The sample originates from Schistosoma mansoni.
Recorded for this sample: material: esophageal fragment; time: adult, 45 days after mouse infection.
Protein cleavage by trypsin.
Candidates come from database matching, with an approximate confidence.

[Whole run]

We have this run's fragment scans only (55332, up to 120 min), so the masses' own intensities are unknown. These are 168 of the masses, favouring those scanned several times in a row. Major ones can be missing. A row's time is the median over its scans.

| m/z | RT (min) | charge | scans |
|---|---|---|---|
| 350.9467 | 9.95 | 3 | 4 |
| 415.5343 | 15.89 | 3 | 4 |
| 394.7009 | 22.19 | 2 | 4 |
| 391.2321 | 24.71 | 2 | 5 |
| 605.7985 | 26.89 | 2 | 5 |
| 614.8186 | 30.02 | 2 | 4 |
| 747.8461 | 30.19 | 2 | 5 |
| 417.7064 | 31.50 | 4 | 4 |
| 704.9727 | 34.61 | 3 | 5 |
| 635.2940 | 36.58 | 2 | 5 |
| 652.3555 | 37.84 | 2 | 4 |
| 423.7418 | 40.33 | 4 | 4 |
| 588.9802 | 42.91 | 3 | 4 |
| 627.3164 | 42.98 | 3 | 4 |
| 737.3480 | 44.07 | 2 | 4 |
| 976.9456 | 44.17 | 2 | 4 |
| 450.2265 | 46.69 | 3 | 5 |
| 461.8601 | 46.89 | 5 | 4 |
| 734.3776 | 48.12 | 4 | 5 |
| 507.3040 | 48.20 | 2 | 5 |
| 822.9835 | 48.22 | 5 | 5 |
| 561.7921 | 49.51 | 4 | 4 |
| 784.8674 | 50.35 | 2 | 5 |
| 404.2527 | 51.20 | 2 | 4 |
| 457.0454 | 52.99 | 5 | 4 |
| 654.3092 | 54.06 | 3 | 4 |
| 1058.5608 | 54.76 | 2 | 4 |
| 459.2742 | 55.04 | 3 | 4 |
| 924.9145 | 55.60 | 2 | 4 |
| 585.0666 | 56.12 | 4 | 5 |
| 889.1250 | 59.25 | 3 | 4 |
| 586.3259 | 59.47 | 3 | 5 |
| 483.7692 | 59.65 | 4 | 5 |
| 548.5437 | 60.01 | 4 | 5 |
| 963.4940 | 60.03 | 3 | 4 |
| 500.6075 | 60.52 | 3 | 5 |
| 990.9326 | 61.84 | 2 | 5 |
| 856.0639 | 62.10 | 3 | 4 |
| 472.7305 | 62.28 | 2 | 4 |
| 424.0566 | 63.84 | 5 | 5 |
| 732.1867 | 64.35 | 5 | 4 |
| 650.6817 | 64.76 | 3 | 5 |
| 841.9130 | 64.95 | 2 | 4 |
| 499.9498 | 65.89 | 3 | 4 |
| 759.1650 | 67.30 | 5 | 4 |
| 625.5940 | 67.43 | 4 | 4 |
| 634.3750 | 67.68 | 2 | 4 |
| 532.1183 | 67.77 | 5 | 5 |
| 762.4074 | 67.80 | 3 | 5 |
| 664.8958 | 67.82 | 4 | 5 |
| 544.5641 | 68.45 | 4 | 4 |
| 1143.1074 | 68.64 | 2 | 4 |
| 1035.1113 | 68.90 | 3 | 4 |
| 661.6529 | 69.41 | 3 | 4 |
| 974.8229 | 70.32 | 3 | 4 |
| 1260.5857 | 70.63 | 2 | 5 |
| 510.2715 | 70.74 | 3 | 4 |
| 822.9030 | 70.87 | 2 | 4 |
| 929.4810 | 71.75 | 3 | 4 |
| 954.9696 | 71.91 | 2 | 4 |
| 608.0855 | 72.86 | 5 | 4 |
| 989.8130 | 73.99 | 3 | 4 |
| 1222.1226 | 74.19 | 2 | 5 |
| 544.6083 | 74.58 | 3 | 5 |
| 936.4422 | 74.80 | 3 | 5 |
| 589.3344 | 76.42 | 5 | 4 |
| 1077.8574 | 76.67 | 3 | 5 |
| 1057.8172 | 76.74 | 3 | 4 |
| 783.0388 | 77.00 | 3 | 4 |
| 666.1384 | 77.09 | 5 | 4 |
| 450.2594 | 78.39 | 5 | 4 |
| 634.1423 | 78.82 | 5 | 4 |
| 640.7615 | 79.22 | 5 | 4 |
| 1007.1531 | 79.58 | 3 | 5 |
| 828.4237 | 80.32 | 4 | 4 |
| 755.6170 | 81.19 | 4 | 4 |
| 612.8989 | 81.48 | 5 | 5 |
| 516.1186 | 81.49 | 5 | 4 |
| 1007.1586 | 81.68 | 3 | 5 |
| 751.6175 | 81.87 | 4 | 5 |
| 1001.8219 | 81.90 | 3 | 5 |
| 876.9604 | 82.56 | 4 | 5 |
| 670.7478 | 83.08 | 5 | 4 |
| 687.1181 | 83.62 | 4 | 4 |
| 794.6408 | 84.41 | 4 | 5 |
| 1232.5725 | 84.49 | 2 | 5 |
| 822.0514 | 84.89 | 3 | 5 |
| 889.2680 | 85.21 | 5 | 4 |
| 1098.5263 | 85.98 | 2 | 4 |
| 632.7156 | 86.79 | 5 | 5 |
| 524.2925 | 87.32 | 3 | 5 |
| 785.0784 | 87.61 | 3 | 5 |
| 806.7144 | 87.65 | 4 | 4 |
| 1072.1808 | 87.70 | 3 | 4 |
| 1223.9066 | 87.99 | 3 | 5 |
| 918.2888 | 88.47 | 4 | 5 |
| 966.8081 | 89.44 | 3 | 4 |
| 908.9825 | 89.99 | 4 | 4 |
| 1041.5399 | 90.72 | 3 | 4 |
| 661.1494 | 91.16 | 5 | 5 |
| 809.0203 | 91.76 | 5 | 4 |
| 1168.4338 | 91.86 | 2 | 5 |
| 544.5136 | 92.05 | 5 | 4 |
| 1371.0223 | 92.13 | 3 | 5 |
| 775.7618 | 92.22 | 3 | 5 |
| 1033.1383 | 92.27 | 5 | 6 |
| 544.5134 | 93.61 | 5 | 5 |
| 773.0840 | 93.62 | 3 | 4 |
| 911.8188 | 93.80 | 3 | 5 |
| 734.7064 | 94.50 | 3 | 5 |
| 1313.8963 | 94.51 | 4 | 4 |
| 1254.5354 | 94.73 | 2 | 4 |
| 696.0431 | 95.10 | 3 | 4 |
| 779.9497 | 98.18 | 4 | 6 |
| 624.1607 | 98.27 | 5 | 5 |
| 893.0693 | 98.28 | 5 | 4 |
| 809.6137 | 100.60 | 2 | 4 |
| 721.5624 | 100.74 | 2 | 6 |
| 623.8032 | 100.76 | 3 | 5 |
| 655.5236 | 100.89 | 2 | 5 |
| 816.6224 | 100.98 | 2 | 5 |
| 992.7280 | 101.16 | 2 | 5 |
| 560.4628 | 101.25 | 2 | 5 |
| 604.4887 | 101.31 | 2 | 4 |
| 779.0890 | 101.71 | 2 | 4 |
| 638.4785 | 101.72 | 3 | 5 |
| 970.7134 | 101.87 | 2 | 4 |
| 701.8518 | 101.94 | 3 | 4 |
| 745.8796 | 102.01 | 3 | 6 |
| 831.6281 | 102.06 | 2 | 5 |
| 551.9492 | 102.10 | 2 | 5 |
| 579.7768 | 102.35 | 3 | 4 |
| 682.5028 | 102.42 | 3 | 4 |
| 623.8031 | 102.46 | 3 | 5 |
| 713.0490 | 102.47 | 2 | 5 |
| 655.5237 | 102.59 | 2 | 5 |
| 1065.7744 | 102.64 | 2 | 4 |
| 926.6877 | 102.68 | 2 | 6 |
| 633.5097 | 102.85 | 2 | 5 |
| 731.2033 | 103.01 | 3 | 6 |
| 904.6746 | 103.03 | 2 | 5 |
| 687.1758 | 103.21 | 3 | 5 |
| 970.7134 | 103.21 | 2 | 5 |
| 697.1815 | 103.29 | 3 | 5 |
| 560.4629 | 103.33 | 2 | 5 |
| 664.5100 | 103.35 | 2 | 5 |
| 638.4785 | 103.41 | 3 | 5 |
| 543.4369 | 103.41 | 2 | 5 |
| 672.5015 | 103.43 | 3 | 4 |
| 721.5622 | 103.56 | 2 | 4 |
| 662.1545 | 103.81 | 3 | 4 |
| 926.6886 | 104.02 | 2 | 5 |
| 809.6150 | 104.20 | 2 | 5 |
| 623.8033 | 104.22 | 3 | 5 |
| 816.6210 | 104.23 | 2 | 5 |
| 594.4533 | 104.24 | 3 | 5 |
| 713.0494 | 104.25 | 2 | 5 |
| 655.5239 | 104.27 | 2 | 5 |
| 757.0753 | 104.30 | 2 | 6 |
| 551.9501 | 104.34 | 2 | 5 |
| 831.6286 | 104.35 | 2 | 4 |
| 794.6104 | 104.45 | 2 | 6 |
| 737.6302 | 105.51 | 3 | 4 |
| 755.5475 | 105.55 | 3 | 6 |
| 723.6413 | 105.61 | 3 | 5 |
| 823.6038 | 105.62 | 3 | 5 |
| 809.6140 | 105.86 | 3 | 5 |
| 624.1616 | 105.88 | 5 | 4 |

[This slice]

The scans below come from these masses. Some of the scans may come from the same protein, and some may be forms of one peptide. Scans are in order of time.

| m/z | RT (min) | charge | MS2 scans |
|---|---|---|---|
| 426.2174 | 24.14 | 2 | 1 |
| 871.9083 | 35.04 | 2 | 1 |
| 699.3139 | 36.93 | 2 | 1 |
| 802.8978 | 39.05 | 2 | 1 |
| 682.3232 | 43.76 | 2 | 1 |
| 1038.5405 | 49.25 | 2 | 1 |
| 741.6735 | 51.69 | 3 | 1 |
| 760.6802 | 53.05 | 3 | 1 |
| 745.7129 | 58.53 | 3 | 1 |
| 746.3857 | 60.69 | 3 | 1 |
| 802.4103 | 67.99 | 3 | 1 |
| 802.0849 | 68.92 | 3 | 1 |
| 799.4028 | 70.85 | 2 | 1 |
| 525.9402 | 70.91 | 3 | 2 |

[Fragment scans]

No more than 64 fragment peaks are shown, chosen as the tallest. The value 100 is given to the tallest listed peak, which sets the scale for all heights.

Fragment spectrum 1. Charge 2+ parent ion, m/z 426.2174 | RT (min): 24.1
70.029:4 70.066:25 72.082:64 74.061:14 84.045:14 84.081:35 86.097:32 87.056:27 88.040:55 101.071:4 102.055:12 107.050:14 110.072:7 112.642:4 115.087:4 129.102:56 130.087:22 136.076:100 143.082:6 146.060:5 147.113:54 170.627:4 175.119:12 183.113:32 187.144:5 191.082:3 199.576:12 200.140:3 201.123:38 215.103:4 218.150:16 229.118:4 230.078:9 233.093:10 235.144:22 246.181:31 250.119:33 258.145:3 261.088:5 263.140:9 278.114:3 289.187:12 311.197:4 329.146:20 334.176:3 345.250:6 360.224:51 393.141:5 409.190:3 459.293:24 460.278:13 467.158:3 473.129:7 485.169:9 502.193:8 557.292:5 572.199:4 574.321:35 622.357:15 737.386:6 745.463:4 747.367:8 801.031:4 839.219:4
Assignment: NYNDVVK
Certainty: confident, 99%
Protein: Protein disulfide-isomerase (G4LYC3)
What each peak is: 72.08 [Imm-V]; 84.08 [Imm-K-NH3]; 87.06 [a1]; 88.04 [Imm-D]; 129.10 [y1-H2O]; 130.09 [y1-NH3]; 136.08 [Imm-Y]; 147.11 [y1]; 246.18 [y2]; 250.12 [a2]; 261.09 [b2-NH3]; 278.11 [b2]; 329.15 [internal NDV]; 345.25 [y3]; 393.14 [internal YND]; 460.28 [y4]; 557.29 [y5-NH3]; 574.32 [y5]; 737.39 [y6]

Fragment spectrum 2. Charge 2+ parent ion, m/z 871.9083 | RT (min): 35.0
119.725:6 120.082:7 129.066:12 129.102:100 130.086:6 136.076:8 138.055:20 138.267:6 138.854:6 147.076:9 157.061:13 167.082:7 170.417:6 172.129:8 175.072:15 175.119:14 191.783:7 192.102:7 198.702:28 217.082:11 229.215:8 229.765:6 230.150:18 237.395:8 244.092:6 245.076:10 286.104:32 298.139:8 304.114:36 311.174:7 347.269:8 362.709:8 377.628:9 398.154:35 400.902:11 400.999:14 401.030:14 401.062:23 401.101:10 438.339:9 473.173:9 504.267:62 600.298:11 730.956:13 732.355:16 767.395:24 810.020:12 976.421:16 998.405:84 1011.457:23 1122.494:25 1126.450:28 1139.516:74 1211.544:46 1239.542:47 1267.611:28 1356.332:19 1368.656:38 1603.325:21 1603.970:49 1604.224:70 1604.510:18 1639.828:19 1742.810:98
Assignment: SSEATKQEDQIKDEL plus a sodium ion in place of a proton (+21.982 Da), site not determined
Certainty: probable, 90%
Protein: Protein disulfide-isomerase (G4LYC3)
What each peak is: 147.08 [a2]; 157.06 [b2-H2O]; 175.07 [b2]; 286.10 [b3-H2O]; 304.11 [b3]; 504.27 [y4]; 732.36 [b7]; 998.41 [b9]; 1011.46 [y8]; 1122.49 [y9-NH3]; 1126.45 [b10]; 1139.52 [y9]; 1211.54 [a11]; 1239.54 [b11]; 1267.61 [y10]; 1368.66 [y11]; 1742.81 [p]

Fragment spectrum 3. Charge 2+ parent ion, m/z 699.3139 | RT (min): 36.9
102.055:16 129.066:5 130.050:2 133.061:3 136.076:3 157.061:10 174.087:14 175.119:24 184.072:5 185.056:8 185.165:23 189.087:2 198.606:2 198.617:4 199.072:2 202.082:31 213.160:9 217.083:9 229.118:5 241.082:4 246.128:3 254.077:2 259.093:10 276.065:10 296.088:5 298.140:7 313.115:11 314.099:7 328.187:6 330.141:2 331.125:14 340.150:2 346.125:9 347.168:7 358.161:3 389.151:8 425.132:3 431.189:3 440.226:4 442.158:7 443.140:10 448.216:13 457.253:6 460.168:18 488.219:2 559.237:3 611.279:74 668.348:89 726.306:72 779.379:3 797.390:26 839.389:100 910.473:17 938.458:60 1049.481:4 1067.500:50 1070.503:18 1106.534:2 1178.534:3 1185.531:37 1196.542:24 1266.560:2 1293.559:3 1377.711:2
Assignment: NSEEVIDYTGDR
Certainty: confident, 99%
Protein: Protein disulfide-isomerase (G4LYC3)
What each peak is: 102.06 [Imm-E]; 136.08 [Imm-Y]; 174.09 [a2]; 175.12 [y1]; 184.07 [b2-H2O]; 185.06 [b2-NH3]; 185.17 [internal VI-CO]; 189.09 [internal SE-CO]; 199.07 [internal SE-H2O]; 202.08 [b2]; 213.16 [internal VI]; 217.08 [internal SE]; 229.12 [internal EV]; 241.08 [internal EE-H2O]; 259.09 [internal EE]; 313.12 [b3-H2O]; 314.10 [b3-NH3]; 328.19 [internal VID]; 330.14 [y3-NH3]; 331.13 [b3]; 340.15 [internal EEV-H2O]; 346.13 [internal SEE]; 347.17 [y3]; 358.16 [internal EEV]; 431.19 [y4-NH3]; 442.16 [b4-H2O]; 443.14 [b4-NH3]; 448.22 [y4]; 460.17 [b4]; 559.24 [b5]; 611.28 [y5]; 726.31 [y6]; 839.39 [y7]; 938.46 [y8]; 1049.48 [y9-H2O]; 1067.50 [y9]; 1178.53 [y10-H2O]; 1196.54 [y10]; 1266.56 [y11-NH3]

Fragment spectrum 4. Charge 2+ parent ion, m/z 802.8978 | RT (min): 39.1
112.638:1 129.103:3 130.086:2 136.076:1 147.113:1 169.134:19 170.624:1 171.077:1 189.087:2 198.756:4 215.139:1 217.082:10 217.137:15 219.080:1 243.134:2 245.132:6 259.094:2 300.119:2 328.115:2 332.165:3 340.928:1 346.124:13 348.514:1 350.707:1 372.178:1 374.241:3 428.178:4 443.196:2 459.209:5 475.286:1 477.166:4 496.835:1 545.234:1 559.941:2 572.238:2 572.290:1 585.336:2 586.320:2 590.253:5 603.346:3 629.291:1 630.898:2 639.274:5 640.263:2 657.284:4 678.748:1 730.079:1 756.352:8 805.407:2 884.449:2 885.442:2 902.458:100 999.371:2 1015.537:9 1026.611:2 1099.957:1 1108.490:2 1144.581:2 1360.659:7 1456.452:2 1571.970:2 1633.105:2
Assignment: LMSEEIPSDQTGAVK
Certainty: confident, 99%
Protein: Protein disulfide-isomerase (G4LYC3)
What each peak is: 129.10 [y1-H2O]; 130.09 [y1-NH3]; 147.11 [y1]; 189.09 [internal SE-CO]; 215.14 [internal EI-CO]; 217.08 [internal SE]; 217.14 [a2]; 219.08 [internal MS]; 243.13 [internal EI]; 245.13 [b2]; 259.09 [internal EE]; 300.12 [internal PSD]; 328.12 [internal SEE-H2O]; 332.17 [b3]; 346.12 [internal SEE]; 372.18 [internal EEI]; 374.24 [y4]; 428.18 [internal PSDQ]; 443.20 [b4-H2O]; 459.21 [internal SEEI]; 475.29 [y5]; 477.17 [internal MSEE]; 572.24 [b5-H2O]; 585.34 [y6-H2O]; 586.32 [y6-NH3]; 590.25 [b5]; 603.35 [y6]; 805.41 [y8]; 884.45 [y9-H2O]; 885.44 [y9-NH3]; 902.46 [y9]; 1015.54 [y10]; 1144.58 [y11]; 1360.66 [y13]

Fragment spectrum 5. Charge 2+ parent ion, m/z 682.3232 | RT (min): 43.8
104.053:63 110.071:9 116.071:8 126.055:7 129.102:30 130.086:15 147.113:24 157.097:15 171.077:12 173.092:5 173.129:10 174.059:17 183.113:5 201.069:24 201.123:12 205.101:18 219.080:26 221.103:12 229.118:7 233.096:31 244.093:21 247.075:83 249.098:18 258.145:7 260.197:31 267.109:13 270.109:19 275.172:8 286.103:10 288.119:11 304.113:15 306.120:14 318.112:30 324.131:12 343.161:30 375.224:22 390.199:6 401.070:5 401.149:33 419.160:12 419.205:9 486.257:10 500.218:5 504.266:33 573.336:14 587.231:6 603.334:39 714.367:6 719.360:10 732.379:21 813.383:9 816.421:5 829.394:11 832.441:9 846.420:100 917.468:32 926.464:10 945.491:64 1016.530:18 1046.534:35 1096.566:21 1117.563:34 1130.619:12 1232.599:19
Assignment: MDATVNEVEDLK
Certainty: confident, 99%
Protein: Protein disulfide-isomerase (G4LYC3)
What each peak is: 104.05 [Imm-M]; 129.10 [y1-H2O]; 130.09 [y1-NH3]; 147.11 [y1]; 173.09 [internal AT]; 173.13 [internal TV-CO]; 183.11 [internal TV-H2O]; 201.12 [internal TV]; 219.08 [a2]; 229.12 [internal EV]; 244.09 [internal NE]; 247.08 [b2]; 260.20 [y2]; 270.11 [internal DAT-H2O]; 288.12 [internal DAT]; 318.11 [b3]; 343.16 [internal VNE]; 375.22 [y3]; 401.15 [b4-H2O]; 419.16 [b4]; 486.26 [y4-H2O]; 500.22 [b5-H2O]; 504.27 [y4]; 603.33 [y5]; 714.37 [y6-H2O]; 732.38 [y6]; 829.39 [y7-NH3]; 846.42 [y7]; 945.49 [y8]; 1046.53 [y9]; 1232.60 [y11]
Probable second peptide in the scan: STDLNLESIDQK/2 at m/z 681.84, with 275.17 [y2]; 304.11 [b3]; 390.20 [y3]; 719.36 [y6]; 832.44 [y7]

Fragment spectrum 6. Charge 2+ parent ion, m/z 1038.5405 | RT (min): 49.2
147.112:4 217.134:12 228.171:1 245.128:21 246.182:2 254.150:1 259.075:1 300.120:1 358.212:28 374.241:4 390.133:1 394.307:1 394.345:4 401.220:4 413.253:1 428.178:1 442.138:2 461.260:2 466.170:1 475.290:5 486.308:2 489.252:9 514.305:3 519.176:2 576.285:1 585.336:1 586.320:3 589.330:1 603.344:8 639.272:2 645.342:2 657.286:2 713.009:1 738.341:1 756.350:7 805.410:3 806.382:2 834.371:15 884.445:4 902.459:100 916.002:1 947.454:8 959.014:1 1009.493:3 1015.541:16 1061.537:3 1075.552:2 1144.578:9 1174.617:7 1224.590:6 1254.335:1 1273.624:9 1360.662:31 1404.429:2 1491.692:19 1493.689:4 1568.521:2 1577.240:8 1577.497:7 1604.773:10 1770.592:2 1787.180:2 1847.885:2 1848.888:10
Relative to scan 4, this peptide measures about 471.29 Da heavier. Recurring here: that scan's y4, y5, y6, y8, y9, y10, y11 and y13. Shifted by that mass: that scan's b5 to 1061.54 (b9 here).
Assignment: VKPFLMSEEIPSDQTGAVK
Certainty: confident, 99%
Protein: Protein disulfide-isomerase (G4LYC3)
What each peak is: 147.11 [y1]; 217.13 [internal PF-CO]; 228.17 [b2]; 245.13 [internal PF]; 246.18 [y2]; 300.12 [internal PSD]; 358.21 [internal PFL]; 374.24 [y4]; 428.18 [internal PSDQ]; 475.29 [y5]; 486.31 [internal KPFL]; 489.25 [internal PFLM]; 576.29 [internal PFLMS]; 585.34 [y6-H2O]; 586.32 [y6-NH3]; 603.34 [y6]; 805.41 [y8]; 884.45 [y9-H2O]; 902.46 [y9]; 1015.54 [y10]; 1061.54 [b9]; 1144.58 [y11]; 1174.62 [b10]; 1273.62 [y12]; 1360.66 [y13]; 1491.69 [y14]; 1604.77 [y15]; 1848.89 [y17]

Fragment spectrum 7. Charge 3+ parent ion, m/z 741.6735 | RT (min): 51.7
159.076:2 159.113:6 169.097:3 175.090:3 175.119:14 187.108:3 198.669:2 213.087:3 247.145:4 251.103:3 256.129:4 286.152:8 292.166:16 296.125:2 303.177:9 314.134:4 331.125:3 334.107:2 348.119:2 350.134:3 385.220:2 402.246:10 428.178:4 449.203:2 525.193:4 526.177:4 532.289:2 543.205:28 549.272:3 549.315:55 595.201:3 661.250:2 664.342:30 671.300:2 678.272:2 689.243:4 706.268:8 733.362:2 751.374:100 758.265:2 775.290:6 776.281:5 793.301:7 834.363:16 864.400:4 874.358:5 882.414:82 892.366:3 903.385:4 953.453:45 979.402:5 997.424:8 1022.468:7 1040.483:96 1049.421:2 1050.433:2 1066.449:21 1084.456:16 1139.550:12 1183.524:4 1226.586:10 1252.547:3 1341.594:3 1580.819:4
Assignment: YKPDTNDYSVSAMSDFVQR
Certainty: confident, 99%
Protein: Protein disulfide-isomerase (G4LYC3)
What each peak is: 159.08 [internal SA]; 159.11 [internal SV-CO]; 169.10 [internal SV-H2O]; 175.12 [y1]; 187.11 [internal SV]; 213.09 [internal PD]; 247.15 [internal FV]; 251.10 [internal YS]; 286.15 [y2-NH3]; 292.17 [b2]; 296.13 [internal PDT-H2O]; 303.18 [y2]; 314.13 [internal PDT]; 331.13 [internal DTN]; 334.11 [internal MSD]; 350.13 [internal SDF]; 385.22 [y3-NH3]; 402.25 [y3]; 428.18 [internal PDTN]; 449.20 [internal SDFV]; 532.29 [y4-NH3]; 543.21 [internal PDTND]; 549.32 [y4]; 664.34 [y5]; 671.30 [b12++]; 706.27 [internal PDTNDY]; 733.36 [y6-H2O]; 751.37 [y6]; 834.36 [b7]; 864.40 [y7-H2O]; 882.41 [y7]; 953.45 [y8]; 997.42 [b8]; 1022.47 [y9-H2O]; 1040.48 [y9]; 1066.45 [b9-H2O]; 1084.46 [b9]; 1139.55 [y10]; 1183.52 [b10]; 1226.59 [y11]; 1252.55 [b11-H2O]; 1341.59 [b12]

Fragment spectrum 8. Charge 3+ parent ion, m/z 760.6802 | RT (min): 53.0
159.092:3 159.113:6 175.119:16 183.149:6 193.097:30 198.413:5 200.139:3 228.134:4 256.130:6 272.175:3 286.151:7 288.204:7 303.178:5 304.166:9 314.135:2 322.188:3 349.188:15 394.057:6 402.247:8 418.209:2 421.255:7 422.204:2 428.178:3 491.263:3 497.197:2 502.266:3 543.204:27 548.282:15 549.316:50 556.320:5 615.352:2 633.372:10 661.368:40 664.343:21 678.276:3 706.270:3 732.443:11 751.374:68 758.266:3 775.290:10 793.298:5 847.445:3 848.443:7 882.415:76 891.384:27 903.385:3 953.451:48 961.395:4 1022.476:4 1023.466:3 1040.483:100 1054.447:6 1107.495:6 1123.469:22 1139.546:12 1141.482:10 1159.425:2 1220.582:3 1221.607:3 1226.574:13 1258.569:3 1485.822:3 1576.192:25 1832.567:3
Relative to scan 7, this peptide measures about 57.02 Da heavier. Shared peaks include scan 7's y4, y5, y6, y7, y8, y9, y10 and y11. Moved by the same mass: that scan's b2 to 349.19, b7 to 891.38, b8 to 1054.45, b9 to 1141.48.
Assignment: [Carbamidomethyl]-YKPDTNDYSVSAMSDFVQR
Certainty: likely, 65%
Other contenders: YK[Carbamidomethyl]PDTNDYSVSAMSDFVQR - unlikely, 5%
Protein: Protein disulfide-isomerase (G4LYC3), if the peptide is right
What each peak is, assuming the first: 175.12 [y1]; 193.10 [a1]; 200.14 [internal VQ-CO]; 228.13 [internal VQ]; 286.15 [y2-NH3]; 303.18 [y2]; 314.14 [internal PDT]; 349.19 [b2]; 402.25 [y3]; 428.18 [internal PDTN]; 543.20 [internal PDTND]; 549.32 [y4]; 664.34 [y5]; 706.27 [internal PDTNDY]; 751.37 [y6]; 882.42 [y7]; 891.38 [b7]; 953.45 [y8]; 1022.48 [y9-H2O]; 1023.47 [y9-NH3]; 1040.48 [y9]; 1054.45 [b8]; 1123.47 [b9-H2O]; 1139.55 [y10]; 1141.48 [b9]; 1226.57 [y11]

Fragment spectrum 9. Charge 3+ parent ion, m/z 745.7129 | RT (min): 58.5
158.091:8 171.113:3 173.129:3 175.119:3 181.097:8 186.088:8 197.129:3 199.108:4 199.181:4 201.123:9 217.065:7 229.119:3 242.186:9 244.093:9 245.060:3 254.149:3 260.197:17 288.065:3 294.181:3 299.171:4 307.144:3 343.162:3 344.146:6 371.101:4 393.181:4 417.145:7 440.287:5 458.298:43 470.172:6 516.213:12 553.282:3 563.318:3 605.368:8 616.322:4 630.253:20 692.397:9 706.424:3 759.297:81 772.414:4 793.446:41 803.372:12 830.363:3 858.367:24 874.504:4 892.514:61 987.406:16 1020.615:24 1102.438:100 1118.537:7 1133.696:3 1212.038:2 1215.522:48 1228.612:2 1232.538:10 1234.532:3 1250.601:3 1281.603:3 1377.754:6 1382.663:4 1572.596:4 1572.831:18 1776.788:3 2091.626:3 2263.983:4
Assignment: M[Oxidation]D[Dehydrated]ATVNEVEDLKVTSFPTLK
Certainty: likely, 70%
Other contenders: M[Oxidation]DAT[Dehydrated]VNEVEDLKVTSFPTLK - unlikely, 15%
Protein: Protein disulfide-isomerase (G4LYC3)
What each peak is, assuming the first: 171.11 [internal PT-CO]; 173.13 [internal TV-CO]; 181.10 [internal PT-H2O]; 199.11 [internal PT]; 201.12 [internal TV]; 217.07 [a2]; 229.12 [internal EV]; 242.19 [y2-H2O]; 244.09 [internal NE]; 245.06 [b2]; 260.20 [y2]; 294.18 [y5-H2O++]; 343.16 [internal VNE]; 344.15 [internal VED]; 417.15 [b4]; 440.29 [y4-H2O]; 458.30 [y4]; 516.21 [b5]; 605.37 [y5]; 630.25 [b6]; 692.40 [y6]; 759.30 [b7]; 793.45 [y7]; 858.37 [b8]; 874.50 [y8-H2O]; 892.51 [y8]; 987.41 [b9]; 1020.62 [y9]; 1102.44 [b10]; 1133.70 [y10]; 1215.52 [b11]; 1377.75 [y12]

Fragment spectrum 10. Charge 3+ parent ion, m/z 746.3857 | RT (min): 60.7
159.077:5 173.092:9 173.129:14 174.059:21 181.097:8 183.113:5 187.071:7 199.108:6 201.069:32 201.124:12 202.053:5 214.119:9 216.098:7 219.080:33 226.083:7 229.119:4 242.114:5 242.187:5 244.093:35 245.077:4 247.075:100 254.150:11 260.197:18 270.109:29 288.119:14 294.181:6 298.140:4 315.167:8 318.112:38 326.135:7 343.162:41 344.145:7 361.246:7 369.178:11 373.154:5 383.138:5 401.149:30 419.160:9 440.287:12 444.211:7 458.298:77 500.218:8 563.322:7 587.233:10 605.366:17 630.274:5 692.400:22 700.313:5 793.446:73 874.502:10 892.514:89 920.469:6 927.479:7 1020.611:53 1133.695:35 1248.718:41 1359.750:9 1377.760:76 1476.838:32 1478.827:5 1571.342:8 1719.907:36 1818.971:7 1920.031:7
Relative to scan 5, the neutral mass is about 873.50 Da heavier. Shared peaks include that scan's b2, b3, b4 and y2. Moved by the same mass: scan 5's y1 to 1020.61 (y9 here), y3 to 1248.72 (y11 here), y4 to 1377.76 (y12 here), y5 to 1476.84 (y13 here), y7 to 1719.91 (y15 here).
Assignment: MDATVNEVEDLKVTSFPTLK
Certainty: confident, 99%
Protein: Protein disulfide-isomerase (G4LYC3)
What each peak is: 159.08 [internal DA-CO]; 173.09 [internal AT]; 173.13 [internal TV-CO]; 181.10 [internal PT-H2O]; 183.11 [internal TV-H2O]; 187.07 [internal DA]; 199.11 [internal PT]; 201.12 [internal TV]; 214.12 [internal VN]; 216.10 [internal NE-CO]; 219.08 [a2]; 226.08 [internal NE-H2O]; 229.12 [internal EV]; 242.19 [y2-H2O]; 244.09 [internal NE]; 245.08 [internal ED]; 247.08 [b2]; 260.20 [y2]; 270.11 [internal DAT-H2O]; 288.12 [internal DAT]; 294.18 [y5-H2O++]; 315.17 [internal TVN]; 318.11 [b3]; 326.14 [internal VED-H2O]; 343.16 [internal VNE]; 344.15 [internal VED]; 361.25 [y3]; 401.15 [b4-H2O]; 419.16 [b4]; 440.29 [y4-H2O]; 444.21 [internal TVNE]; 458.30 [y4]; 500.22 [b5-H2O]; 605.37 [y5]; 692.40 [y6]; 793.45 [y7]; 874.50 [y8-H2O]; 892.51 [y8]; 1020.61 [y9]; 1133.70 [y10]; 1248.72 [y11]; 1359.75 [y12-H2O]; 1377.76 [y12]; 1476.84 [y13]; 1719.91 [y15]; 1818.97 [y16]; 1920.03 [y17]

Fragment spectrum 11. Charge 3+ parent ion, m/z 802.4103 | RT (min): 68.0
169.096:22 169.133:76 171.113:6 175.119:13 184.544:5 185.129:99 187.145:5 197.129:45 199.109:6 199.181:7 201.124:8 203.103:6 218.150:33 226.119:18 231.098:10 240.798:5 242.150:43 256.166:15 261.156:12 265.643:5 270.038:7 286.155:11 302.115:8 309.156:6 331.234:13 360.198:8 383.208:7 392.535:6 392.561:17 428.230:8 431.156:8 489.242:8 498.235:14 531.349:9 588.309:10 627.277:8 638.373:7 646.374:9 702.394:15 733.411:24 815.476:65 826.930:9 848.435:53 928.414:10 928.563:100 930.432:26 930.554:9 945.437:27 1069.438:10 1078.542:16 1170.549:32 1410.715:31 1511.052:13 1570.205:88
Assignment: ALAPVWDELGETFKN[Deamidated]SDTVIAK
Certainty: confident, 99%
Protein: Protein disulfide-isomerase (G4LYC3)
What each peak is: 185.13 [b2]; 201.12 [y2-NH3]; 218.15 [y2]; 256.17 [b3]; 331.23 [y3]; 383.21 [internal PVW]; 431.16 [internal WDE]; 498.24 [internal PVWD]; 531.35 [y5]; 627.28 [internal PVWDE]; 638.37 [b6]; 646.37 [y6]; 733.41 [y7]; 826.93 [y15++]; 848.44 [y8]; 1410.72 [y13]

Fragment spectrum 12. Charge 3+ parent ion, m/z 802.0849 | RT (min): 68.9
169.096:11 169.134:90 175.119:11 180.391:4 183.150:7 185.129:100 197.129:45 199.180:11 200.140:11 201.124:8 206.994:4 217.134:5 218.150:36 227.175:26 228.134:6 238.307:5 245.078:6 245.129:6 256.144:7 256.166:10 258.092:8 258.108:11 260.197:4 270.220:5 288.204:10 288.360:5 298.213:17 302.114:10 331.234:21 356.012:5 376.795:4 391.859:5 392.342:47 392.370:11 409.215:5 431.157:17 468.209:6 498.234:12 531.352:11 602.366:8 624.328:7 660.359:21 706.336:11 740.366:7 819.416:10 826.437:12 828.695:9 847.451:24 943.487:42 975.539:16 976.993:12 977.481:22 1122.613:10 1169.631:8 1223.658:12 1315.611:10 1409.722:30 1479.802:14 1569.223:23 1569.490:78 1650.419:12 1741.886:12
Against scan 11, this peptide measures about 0.98 Da lighter. Recurring here: scan 11's b2, b3, y2, y3 and y5. Moved by the same mass, divided by the ion's charge: scan 11's y8 to 847.45, y13 to 1409.72, y15++ to 826.44.
Assignment: ALAPVWDELGETFKNSDTVIAK
Certainty: confident, 99%
Protein: Protein disulfide-isomerase (G4LYC3)
What each peak is: 185.13 [b2]; 200.14 [y2-H2O]; 201.12 [y2-NH3]; 218.15 [y2]; 256.17 [b3]; 331.23 [y3]; 431.16 [internal WDE]; 498.23 [internal PVWD]; 531.35 [y5]; 740.37 [internal PVWDEL]; 826.44 [y15++]; 847.45 [y8]; 975.54 [y9]; 976.99 [y17++]; 1122.61 [y10]; 1223.66 [y11]; 1409.72 [y13]

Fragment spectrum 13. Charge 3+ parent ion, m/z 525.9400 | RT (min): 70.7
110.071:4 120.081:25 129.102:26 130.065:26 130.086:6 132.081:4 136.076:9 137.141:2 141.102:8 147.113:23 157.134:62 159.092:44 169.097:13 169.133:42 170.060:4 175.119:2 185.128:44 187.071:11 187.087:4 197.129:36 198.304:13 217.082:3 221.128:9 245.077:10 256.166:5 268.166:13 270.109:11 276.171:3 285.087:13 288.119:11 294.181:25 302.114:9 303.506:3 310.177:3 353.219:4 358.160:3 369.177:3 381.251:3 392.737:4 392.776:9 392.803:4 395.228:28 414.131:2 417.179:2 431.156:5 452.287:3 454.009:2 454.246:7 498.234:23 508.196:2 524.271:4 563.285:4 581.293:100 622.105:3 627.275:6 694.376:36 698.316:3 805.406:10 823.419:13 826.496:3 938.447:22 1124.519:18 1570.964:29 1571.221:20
Relative to scan 12, this peptide measures about 828.43 Da lighter. Recurring here: that scan's b2 and b3. Shifted by that mass: scan 12's y10 to 294.18 (y2 here), y11 to 395.23 (y3 here), y13 to 581.29 (y5 here).
Assignment: ALAPVWDELGETFK
Certainty: confident, 99%
Protein: Protein disulfide-isomerase (G4LYC3)
What each peak is: 120.08 [Imm-F]; 129.10 [y1-H2O]; 130.09 [y1-NH3]; 141.10 [internal AP-CO]; 147.11 [y1]; 157.13 [a2]; 159.09 [Imm-W]; 169.10 [internal AP]; 169.13 [internal PV-CO]; 185.13 [b2]; 187.07 [internal GE]; 197.13 [internal PV]; 217.08 [internal DE-CO]; 245.08 [internal DE]; 256.17 [b3]; 268.17 [internal APV]; 270.11 [internal GET-H2O]; 276.17 [y2-H2O]; 288.12 [internal GET]; 294.18 [y2]; 302.11 [internal WD]; 353.22 [b4]; 358.16 [internal DEL]; 381.25 [internal LAPV]; 395.23 [y3]; 431.16 [internal WDE]; 452.29 [b5]; 454.25 [internal APVW]; 498.23 [internal PVWD]; 524.27 [y4]; 563.29 [y5-H2O]; 581.29 [y5]; 627.28 [internal PVWDE]; 694.38 [y6]; 805.41 [y7-H2O]; 823.42 [y7]; 938.45 [y8]; 1124.52 [y9]

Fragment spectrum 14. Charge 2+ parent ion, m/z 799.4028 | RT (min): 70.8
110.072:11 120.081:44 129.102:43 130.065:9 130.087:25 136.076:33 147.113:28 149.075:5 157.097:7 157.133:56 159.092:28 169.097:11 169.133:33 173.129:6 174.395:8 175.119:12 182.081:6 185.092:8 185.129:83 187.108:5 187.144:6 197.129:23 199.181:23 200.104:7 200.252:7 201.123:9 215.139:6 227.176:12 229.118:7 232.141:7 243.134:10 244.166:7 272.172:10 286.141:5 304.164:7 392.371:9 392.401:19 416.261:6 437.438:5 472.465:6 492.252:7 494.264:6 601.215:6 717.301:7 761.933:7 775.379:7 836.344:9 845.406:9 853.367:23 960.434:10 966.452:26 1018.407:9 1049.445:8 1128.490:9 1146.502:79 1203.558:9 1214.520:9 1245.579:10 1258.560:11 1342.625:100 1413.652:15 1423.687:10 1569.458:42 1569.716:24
Against scan 13, the neutral mass is about 21.99 Da heavier. Shared peaks include scan 13's b2 and y1. Moved by the same mass: scan 13's y7 to 845.41, y8 to 960.43, y9 to 1146.50.
Assignment: ALAPVWDELGETFK with a sodium ion in place of a proton (+21.982 Da); the site is not settled
Certainty: probable, 90%
Protein: Protein disulfide-isomerase (G4LYC3)
What each peak is: 120.08 [Imm-F]; 129.10 [y1-H2O]; 130.09 [y1-NH3]; 147.11 [y1]; 157.13 [a2]; 159.09 [Imm-W]; 169.10 [internal AP]; 169.13 [internal PV-CO]; 185.13 [b2]; 197.13 [internal PV]; 845.41 [y7]; 960.43 [y8]; 1128.49 [y9-H2O]; 1146.50 [y9]; 1203.56 [b11]; 1245.58 [y10]; 1342.63 [y11]; 1413.65 [y12]

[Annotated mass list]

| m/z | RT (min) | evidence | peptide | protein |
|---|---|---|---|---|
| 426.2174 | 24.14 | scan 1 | NYNDVVK | Protein disulfide-isomerase (G4LYC3) |
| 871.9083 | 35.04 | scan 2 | SSEATKQEDQIKDEL plus a sodium ion in place of a proton (+21.982 Da), site not determined | Protein disulfide-isomerase (G4LYC3) |
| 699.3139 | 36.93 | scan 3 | NSEEVIDYTGDR | Protein disulfide-isomerase (G4LYC3) |
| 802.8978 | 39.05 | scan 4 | LMSEEIPSDQTGAVK | Protein disulfide-isomerase (G4LYC3) |
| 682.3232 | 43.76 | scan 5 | MDATVNEVEDLK | Protein disulfide-isomerase (G4LYC3) |
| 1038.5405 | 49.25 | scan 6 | VKPFLMSEEIPSDQTGAVK | Protein disulfide-isomerase (G4LYC3) |
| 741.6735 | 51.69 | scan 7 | YKPDTNDYSVSAMSDFVQR | Protein disulfide-isomerase (G4LYC3) |
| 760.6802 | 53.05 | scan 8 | [Carbamidomethyl]-YKPDTNDYSVSAMSDFVQR (uncertain) | Protein disulfide-isomerase (G4LYC3), if the peptide is right |
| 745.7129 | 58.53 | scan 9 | M[Oxidation]D[Dehydrated]ATVNEVEDLKVTSFPTLK (site uncertain) | Protein disulfide-isomerase (G4LYC3) |
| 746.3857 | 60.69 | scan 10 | MDATVNEVEDLKVTSFPTLK | Protein disulfide-isomerase (G4LYC3) |
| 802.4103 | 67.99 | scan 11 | ALAPVWDELGETFKN[Deamidated]SDTVIAK | Protein disulfide-isomerase (G4LYC3) |
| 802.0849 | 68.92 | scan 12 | ALAPVWDELGETFKNSDTVIAK | Protein disulfide-isomerase (G4LYC3) |
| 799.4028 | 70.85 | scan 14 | ALAPVWDELGETFK, carrying a sodium ion in place of a proton (+21.982 Da) at an undetermined site | Protein disulfide-isomerase (G4LYC3) |
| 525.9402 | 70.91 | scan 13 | ALAPVWDELGETFK | Protein disulfide-isomerase (G4LYC3) |

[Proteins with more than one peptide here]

- Scans 1, 2, 3, 4, 5, 6, 7, 9, 10, 11, 12, 13 and 14: 10 peptides of Protein disulfide-isomerase (G4LYC3). These scans cover residues 322-340, 346-364, 370-376, 396-437, 442-453 and 468-482 of its 482 residues. Scan 8 may belong here too.